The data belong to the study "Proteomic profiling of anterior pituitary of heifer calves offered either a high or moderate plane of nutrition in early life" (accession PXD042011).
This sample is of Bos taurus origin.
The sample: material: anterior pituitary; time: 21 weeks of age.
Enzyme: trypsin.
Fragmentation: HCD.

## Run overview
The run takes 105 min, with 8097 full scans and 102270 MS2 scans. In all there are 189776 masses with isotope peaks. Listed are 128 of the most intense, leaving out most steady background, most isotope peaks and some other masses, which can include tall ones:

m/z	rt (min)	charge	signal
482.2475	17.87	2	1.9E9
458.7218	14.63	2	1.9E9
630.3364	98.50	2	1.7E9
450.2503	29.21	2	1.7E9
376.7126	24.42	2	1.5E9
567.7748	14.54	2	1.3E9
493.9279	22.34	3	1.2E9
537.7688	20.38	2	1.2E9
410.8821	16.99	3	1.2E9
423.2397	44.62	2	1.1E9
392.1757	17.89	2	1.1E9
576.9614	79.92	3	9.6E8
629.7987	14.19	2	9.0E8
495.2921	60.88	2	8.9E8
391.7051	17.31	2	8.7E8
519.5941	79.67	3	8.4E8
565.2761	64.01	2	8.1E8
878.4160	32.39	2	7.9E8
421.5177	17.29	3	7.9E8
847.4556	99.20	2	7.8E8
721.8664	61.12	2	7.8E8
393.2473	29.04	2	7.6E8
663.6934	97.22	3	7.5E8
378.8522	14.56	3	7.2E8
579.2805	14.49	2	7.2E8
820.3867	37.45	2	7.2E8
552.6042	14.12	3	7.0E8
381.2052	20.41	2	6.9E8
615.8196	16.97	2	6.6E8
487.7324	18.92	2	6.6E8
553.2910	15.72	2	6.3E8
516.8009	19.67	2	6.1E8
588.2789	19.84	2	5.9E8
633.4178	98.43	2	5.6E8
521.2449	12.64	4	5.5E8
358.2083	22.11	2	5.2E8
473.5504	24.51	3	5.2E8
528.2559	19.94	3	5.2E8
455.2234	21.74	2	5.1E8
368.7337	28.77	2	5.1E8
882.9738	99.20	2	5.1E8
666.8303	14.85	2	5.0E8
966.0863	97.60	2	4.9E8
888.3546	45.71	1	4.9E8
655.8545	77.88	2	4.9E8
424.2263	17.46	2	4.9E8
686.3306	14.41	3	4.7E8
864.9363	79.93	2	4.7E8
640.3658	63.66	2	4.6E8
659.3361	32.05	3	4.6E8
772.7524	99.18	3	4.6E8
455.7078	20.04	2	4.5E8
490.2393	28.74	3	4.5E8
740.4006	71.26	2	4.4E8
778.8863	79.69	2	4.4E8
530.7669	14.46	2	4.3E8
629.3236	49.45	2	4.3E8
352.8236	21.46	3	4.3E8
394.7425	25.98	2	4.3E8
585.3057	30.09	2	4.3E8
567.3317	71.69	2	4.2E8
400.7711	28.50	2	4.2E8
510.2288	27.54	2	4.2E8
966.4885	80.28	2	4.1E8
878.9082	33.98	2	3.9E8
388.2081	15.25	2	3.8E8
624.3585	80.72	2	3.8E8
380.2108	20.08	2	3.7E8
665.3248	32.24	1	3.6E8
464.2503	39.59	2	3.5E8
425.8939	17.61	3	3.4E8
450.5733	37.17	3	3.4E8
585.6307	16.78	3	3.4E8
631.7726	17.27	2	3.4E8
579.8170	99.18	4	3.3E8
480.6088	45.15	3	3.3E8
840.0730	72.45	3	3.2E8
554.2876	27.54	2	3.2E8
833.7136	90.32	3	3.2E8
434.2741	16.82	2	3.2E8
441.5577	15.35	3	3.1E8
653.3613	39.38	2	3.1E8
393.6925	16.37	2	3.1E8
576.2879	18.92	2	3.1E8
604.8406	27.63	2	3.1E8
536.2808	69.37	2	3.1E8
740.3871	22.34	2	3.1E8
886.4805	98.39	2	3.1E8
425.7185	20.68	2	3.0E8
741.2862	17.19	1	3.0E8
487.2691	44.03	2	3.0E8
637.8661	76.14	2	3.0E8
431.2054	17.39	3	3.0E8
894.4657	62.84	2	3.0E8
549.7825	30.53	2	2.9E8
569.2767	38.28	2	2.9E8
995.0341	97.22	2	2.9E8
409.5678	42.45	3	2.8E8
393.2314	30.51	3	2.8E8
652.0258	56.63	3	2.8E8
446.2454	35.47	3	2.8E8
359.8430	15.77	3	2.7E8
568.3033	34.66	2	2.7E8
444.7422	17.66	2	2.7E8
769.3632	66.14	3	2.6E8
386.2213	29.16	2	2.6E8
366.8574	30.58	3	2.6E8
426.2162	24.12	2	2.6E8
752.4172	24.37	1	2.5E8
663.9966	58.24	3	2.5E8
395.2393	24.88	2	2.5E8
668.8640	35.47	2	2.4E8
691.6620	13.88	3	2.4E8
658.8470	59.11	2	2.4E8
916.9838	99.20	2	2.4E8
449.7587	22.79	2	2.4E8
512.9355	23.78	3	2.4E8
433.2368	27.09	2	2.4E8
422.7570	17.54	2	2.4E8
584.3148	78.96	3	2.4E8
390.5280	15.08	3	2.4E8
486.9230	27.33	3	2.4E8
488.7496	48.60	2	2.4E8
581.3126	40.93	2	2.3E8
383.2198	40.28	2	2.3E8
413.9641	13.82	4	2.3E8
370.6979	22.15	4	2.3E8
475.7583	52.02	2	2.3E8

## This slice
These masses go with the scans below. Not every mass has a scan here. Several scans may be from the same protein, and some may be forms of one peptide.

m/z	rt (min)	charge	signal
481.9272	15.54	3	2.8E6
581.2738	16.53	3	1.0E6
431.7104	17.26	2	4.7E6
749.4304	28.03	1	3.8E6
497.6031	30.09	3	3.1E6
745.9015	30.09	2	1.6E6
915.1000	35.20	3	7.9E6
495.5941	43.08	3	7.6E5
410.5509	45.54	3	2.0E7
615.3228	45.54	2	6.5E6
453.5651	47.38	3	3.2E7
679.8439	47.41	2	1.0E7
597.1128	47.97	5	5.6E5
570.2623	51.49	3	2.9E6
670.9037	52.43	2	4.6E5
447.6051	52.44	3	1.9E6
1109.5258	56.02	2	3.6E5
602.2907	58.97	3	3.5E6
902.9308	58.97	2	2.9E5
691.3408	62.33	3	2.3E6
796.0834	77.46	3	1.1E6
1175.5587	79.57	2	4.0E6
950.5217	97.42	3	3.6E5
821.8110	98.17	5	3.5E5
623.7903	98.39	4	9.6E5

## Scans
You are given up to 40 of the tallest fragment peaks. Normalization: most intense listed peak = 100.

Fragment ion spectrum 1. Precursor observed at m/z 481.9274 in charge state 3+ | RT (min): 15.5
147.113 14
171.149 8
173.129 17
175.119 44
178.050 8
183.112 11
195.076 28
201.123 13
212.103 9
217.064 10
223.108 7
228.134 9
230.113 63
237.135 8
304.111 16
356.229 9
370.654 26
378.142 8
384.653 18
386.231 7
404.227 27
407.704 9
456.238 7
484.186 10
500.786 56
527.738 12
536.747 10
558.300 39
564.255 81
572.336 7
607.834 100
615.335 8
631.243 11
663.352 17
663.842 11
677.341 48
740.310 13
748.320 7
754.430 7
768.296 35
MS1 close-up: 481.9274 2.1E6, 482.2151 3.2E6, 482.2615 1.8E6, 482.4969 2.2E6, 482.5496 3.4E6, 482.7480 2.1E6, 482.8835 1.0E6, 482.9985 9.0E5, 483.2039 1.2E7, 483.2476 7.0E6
Sequences that fit:
1) TQVDTQAQQLRR [90%]
Annotated peaks:
y1 175.119
b2-H2O 212.103
QV internal 228.134
b2 230.113
y6++ 386.231
y8++ 500.786
y9++ 558.300
y10++ 607.834
y11-NH3++ 663.352
y6-NH3 754.430

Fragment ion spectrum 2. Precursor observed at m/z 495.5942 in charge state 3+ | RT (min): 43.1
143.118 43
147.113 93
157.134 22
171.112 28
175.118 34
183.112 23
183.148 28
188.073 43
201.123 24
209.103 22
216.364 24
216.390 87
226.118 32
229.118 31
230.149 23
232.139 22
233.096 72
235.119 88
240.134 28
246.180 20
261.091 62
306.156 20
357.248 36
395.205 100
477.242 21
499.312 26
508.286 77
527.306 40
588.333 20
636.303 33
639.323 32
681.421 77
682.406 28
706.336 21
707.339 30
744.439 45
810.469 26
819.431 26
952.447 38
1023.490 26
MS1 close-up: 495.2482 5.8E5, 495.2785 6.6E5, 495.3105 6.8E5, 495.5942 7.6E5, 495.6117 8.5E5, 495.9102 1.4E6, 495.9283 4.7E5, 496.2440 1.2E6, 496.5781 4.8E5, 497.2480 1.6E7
Sequences that fit:
1) RLWAPGPAAADMTK [90%]
Annotated peaks:
y1 147.113
y2-H2O 230.149
a4 499.312
b4 527.306
y6 636.303
y7 707.339
Apparently also in the isolation window: IDPHAPSEMLYGR [z=3] - y1 175.118, b2 229.118, y2 232.139, y3 395.205, y4 508.286, y5 639.323, y9 1023.490

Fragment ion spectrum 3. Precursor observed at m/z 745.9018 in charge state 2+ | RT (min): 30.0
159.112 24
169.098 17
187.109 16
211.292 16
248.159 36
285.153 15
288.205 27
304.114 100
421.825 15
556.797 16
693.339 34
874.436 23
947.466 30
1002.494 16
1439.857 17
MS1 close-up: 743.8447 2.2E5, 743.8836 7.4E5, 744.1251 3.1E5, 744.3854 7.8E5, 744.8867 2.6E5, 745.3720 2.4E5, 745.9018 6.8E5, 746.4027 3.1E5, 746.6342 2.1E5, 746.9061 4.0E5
Sequences that fit:
1) GRLTPYADQLQTK [90%]
Annotated peaks:
y2 248.159
b8 874.436
b9 1002.494

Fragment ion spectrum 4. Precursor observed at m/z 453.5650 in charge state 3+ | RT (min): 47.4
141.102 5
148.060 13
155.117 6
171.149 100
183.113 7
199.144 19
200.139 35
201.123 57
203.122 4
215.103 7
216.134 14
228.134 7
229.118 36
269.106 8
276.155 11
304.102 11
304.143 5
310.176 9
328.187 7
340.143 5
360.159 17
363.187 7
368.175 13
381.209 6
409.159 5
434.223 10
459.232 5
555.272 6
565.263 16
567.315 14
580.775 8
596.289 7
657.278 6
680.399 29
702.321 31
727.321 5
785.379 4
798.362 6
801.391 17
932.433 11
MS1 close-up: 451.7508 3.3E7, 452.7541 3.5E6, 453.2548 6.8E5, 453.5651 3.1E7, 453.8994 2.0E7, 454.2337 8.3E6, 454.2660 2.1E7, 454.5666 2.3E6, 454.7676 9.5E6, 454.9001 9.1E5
Sequences that fit:
1) VVDLMVHMASKE [99%]
Annotated peaks:
y1 148.060
a2 171.149
b2 199.144
DL-CO internal 201.123
VD internal 215.103
SK internal 216.134
DL internal 229.118
HM internal 269.106
y2 276.155
VDL internal 328.187
HMA internal 340.143
DLM internal 360.159
y3 363.187
MVH internal 368.175
y4 434.223
y5 565.263
y10++ 580.775
y6 702.321
y7 801.391
y8 932.433

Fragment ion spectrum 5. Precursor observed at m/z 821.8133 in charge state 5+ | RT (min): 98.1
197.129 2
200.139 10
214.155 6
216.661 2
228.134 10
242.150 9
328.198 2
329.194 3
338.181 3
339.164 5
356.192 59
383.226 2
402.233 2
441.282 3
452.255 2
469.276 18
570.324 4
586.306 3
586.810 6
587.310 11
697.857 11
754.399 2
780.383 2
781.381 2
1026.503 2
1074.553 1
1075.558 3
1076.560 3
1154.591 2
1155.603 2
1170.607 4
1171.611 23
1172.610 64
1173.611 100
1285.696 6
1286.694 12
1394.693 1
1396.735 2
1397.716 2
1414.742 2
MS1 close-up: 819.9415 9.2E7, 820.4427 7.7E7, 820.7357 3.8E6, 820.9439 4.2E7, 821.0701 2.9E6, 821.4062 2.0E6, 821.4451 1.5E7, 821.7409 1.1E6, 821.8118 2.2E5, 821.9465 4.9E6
Sequences that fit:
1) QHEDFVWLHDTLIETTDYAGLIIPPAPTKPDFDGPR [60%]
2) anything else [40%]
Annotated peaks:
y3 329.194
y13++ 697.857
y14++ 754.399
y22++ 1171.611
y13 1394.693

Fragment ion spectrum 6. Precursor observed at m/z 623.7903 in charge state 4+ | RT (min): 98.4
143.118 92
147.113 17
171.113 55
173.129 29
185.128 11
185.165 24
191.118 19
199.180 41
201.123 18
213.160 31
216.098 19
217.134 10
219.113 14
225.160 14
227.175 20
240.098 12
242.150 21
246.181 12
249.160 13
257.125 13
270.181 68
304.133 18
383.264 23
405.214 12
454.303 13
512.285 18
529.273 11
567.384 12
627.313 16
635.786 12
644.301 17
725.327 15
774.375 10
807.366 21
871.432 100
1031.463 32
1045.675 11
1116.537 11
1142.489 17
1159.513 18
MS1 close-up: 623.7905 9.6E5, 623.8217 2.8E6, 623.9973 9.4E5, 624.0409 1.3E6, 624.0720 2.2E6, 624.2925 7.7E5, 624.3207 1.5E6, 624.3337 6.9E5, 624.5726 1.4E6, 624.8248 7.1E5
Sequences that fit:
1) PFIDLHYMVYMFQYDSTHGK [85%]
2) anything else [15%]
Annotated peaks:
y1 147.113
a2 217.134
y5 529.273
y6 644.301
y7 807.366

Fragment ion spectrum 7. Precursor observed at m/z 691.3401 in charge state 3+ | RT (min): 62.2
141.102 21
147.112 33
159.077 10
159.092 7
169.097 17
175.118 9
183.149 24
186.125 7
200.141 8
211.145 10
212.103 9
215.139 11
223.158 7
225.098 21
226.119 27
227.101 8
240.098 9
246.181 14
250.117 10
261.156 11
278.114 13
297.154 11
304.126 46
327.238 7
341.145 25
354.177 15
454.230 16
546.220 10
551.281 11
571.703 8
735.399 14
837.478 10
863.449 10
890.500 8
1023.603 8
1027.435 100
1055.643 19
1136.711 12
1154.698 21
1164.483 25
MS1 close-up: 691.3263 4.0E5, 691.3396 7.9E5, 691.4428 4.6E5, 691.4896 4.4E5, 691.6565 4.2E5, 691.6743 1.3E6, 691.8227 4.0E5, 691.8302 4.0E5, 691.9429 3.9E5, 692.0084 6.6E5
Sequences that fit: no peptide assigned

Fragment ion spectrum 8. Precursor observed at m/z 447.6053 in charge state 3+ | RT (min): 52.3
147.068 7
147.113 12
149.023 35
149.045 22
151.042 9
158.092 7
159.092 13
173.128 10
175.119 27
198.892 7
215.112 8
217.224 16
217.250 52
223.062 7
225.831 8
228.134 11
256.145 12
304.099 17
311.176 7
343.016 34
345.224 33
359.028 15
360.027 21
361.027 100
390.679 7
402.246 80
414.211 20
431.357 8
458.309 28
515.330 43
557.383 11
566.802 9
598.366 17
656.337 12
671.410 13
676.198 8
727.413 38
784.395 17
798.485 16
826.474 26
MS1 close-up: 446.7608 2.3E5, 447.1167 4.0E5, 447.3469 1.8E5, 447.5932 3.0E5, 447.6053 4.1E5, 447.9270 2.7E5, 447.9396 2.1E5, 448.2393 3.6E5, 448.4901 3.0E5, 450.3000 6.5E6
Sequences that fit:
1) IRGETLGVIGLGR [99%]
Annotated peaks:
y1-NH3 158.092
y1 175.119
y2-NH3 215.112
GLG internal 228.134
y3 345.224
y4 402.246
y5 515.330
b7 727.413
a8 798.485
b8 826.474

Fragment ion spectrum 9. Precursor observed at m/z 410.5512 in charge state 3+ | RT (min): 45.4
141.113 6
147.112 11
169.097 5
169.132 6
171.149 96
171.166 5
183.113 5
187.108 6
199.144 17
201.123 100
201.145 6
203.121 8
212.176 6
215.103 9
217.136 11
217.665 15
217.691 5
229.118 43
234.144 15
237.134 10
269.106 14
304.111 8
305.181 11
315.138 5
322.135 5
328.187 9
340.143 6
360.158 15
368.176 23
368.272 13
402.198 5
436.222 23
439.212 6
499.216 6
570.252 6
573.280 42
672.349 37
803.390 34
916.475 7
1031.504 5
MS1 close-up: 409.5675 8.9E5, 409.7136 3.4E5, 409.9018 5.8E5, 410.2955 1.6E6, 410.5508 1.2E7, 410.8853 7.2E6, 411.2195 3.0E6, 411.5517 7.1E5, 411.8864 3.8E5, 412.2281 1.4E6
Against scan 4, this peptide measures about 129.04 Da lighter. Recurring here: scan 4's b2. Moved by the same mass: scan 4's y2 to 147.112 (y1 here), y3 to 234.144 (y2 here), y4 to 305.181 (y3 here), y5 to 436.222 (y4 here), y6 to 573.280 (y5 here).
Sequences that fit:
1) VVDLMVHMASK [99%]
Annotated peaks:
y1 147.112
a2 171.149
VD-CO internal 187.108
b2 199.144
DL-CO internal 201.123
VD internal 215.103
DL internal 229.118
y2 234.144
VH internal 237.134
HM internal 269.106
y3 305.181
VDL internal 328.187
HMA internal 340.143
DLM internal 360.158
MVH internal 368.176
y7++ 402.198
y4 436.222
VHMA internal 439.212
MVHM internal 499.216
y5 573.280
y6 672.349
y7 803.390
y8 916.475
y9 1031.504

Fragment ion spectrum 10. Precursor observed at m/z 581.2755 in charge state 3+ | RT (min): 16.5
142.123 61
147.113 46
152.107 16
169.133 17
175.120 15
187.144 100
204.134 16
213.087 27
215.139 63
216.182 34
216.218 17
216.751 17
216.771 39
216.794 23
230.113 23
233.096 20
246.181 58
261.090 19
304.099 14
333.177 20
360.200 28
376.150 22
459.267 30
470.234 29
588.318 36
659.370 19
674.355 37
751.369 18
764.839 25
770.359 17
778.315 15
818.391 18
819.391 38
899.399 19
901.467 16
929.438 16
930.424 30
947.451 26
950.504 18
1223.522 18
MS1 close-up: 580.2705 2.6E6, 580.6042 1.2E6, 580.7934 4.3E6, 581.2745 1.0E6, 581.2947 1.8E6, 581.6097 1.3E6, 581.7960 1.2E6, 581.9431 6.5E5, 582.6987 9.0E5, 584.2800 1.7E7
Sequences that fit:
1) KTAGIDEQENWHEGK [90%]
Annotated peaks:
y1 147.113
y2 204.134
y3 333.177
y4 470.234
y6 770.359
y7 899.399

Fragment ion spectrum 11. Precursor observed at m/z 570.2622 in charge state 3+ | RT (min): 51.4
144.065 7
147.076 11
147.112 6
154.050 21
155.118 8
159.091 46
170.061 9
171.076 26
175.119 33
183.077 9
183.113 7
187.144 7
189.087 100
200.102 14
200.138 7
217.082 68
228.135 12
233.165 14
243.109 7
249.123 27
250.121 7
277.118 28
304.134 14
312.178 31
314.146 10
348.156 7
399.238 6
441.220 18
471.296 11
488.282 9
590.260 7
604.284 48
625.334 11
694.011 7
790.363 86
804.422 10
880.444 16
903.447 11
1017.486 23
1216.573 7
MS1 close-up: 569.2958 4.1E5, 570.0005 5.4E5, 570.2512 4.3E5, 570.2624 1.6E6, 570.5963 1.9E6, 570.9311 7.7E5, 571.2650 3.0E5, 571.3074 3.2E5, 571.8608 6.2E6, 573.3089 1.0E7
Sequences that fit:
1) SEFEAQNIWYEHR [99%]
Annotated peaks:
imm(W) 159.091
y1 175.119
a2 189.087
AQ internal 200.102
NI-CO internal 200.138
b2 217.082
NI internal 228.135
QN internal 243.109
EF-CO internal 249.123
EF internal 277.118
y2 312.178
AQN internal 314.146
FEA internal 348.156
y3 441.220
y4 604.284
y5 790.363
y6 903.447
y7 1017.486

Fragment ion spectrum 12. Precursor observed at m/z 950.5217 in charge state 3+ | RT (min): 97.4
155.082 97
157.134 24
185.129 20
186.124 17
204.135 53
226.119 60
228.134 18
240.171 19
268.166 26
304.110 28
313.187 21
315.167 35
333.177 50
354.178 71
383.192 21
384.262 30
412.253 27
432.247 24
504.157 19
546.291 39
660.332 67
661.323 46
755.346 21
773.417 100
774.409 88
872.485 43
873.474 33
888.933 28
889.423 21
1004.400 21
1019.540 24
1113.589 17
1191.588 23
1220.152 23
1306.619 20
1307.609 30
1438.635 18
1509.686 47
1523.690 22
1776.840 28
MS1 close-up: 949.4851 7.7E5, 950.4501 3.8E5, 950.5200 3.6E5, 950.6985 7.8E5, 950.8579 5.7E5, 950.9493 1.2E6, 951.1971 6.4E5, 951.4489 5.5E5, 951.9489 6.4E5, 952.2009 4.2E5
Sequences that fit:
1) ALAGVVNAQALASIFC(cam)PHTKPWVSLAK [60%]
2) anything else [40%]
Annotated peaks:
a2 157.134
b2 185.129
b4 313.187
a5 384.262
b5 412.253

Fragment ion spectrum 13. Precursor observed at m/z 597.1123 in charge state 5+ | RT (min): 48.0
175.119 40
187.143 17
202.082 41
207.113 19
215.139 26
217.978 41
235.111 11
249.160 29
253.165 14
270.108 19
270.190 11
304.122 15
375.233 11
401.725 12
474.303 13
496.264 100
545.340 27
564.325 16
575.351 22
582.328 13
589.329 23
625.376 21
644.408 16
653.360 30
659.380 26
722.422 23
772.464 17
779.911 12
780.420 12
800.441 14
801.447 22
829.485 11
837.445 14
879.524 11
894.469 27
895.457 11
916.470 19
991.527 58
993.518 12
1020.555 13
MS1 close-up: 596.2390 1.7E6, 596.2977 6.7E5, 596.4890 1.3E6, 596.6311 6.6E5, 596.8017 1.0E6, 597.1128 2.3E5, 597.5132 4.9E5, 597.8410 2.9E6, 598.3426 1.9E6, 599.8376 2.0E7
Sequences that fit:
1) LRPQSAQSSFPHSPGPSPDVHLATLAQR [60%]
2) anything else [40%]
Annotated peaks:
y1 175.119
b2-NH3 253.165
b2 270.190
b5-H2O 564.325
b5 582.328
a6 625.376
b6 653.360
y6 659.380
y7 772.464
y15++ 779.911
y15++ 13C 780.420

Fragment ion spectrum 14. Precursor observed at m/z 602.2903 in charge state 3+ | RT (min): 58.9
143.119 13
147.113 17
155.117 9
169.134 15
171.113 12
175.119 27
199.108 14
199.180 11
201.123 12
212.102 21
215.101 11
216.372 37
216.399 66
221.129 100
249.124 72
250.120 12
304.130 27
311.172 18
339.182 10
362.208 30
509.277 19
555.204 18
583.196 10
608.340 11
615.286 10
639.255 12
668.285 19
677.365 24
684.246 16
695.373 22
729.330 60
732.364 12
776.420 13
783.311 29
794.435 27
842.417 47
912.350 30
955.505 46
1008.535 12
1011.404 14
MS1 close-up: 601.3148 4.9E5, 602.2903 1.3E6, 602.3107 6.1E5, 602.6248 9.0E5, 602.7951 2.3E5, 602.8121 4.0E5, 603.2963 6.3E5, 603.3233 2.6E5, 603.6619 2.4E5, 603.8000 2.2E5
Sequences that fit:
1) VPTPNVSVVDLTC(gsh)R [90%]
Annotated peaks:
a2 169.134
y1 175.119
PNV internal 311.172
b5 509.277
y2 583.196
b6 608.340
b7-H2O 677.365
y3 684.246
b7 695.373
b8-H2O 776.420
b8 794.435
y5 912.350
b10 1008.535
y6 1011.404

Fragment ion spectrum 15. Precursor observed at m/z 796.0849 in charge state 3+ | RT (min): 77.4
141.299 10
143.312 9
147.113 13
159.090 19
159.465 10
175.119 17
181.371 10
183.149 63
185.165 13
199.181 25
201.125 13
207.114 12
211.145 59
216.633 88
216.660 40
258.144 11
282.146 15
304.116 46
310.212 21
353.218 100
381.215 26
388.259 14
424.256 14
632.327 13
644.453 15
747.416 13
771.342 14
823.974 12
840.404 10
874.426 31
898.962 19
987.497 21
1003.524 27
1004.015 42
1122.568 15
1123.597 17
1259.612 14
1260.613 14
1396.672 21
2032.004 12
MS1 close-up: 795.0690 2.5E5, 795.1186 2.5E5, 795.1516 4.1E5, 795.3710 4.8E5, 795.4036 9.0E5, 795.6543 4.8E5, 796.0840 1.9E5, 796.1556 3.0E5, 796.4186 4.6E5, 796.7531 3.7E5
Sequences that fit:
1) (pyro)-QGLVPLVNSVHGSQLGNAEDLQK [90%]
Annotated peaks:
y1 147.113
y2-NH3 258.144
b3 282.146
LVP internal 310.212
a4 353.218
b4 381.215
y3 388.259
PLVN internal 424.256
y5 632.327
y16-NH3++ 840.404
y8 874.426
y9 987.497
y19++ 1003.524
y12 1259.612
y12 13C 1260.613
y13 1396.672

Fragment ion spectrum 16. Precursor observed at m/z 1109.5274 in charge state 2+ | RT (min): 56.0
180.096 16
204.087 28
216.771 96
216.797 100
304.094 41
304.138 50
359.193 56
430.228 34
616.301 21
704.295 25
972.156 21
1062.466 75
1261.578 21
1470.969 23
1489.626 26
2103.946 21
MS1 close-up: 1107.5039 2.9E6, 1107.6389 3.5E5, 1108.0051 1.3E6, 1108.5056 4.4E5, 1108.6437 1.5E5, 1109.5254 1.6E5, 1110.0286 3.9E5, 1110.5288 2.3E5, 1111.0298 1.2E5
Sequences that fit:
1) TLAQAMLNNAQPDQYEAPDK [90%]
Annotated peaks:
y3 359.193
y4 430.228
b6 616.301
y9 1062.466
y11 1261.578
y13 1489.626

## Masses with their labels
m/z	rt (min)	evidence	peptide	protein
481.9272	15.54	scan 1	TQVDTQAQQLRR	APOA4
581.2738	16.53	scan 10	KTAGIDEQENWHEGK	LAP3
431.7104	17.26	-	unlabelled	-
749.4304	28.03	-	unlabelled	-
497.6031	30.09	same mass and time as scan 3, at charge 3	GRLTPYADQLQTK	APOA4
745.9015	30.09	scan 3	GRLTPYADQLQTK	APOA4
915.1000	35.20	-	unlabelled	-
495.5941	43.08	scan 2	RLWAPGPAAADMTK	LAP3
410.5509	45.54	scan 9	VVDLMVHMASK	GAPDH
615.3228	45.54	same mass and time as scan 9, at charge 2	VVDLMVHMASK	GAPDH
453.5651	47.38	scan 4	VVDLMVHMASKE	GAPDH
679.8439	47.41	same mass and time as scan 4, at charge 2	VVDLMVHMASKE	GAPDH
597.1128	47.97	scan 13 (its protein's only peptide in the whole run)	LRPQSAQSSFPHSPGPSPDVHLATLAQR (uncertain)	AUP1, if the peptide is right (rests on one peptide)
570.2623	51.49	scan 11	SEFEAQNIWYEHR	IDH1
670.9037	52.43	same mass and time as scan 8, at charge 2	IRGETLGVIGLGR	CTBP1
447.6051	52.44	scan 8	IRGETLGVIGLGR	CTBP1
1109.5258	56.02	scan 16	TLAQAMLNNAQPDQYEAPDK	TNPO1
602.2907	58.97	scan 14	VPTPNVSVVDLTC(gsh)R	GAPDH
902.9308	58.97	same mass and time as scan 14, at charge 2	VPTPNVSVVDLTC(gsh)R	GAPDH
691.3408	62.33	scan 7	unlabelled	-
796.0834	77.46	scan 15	(pyro)-QGLVPLVNSVHGSQLGNAEDLQK	APOA4
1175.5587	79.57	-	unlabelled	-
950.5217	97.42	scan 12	ALAGVVNAQALASIFC(cam)PHTKPWVSLAK (uncertain)	PHGDH, if the peptide is right
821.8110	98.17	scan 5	QHEDFVWLHDTLIETTDYAGLIIPPAPTKPDFDGPR (uncertain)	SNX5, if the peptide is right
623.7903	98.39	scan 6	PFIDLHYMVYMFQYDSTHGK	GAPDH

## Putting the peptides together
- Scans 1, 3 and 15: 3 peptides of Apolipoprotein A-IV (APOA4, Q32PJ2). These scans cover residues 144-155, 199-211 and 265-287 of its 380 residues.
- Scans 2 and 10: 2 peptides of Cytosol aminopeptidase (LAP3, P00727). These scans cover residues 21-34 and 104-118 of its 519 residues.
- Scans 4, 6, 9 and 14: 4 peptides of Glyceraldehyde-3-phosphate dehydrogenase (GAPDH, P10096). These scans cover residues 34-53, 233-246 and 322-333 of its 333 residues.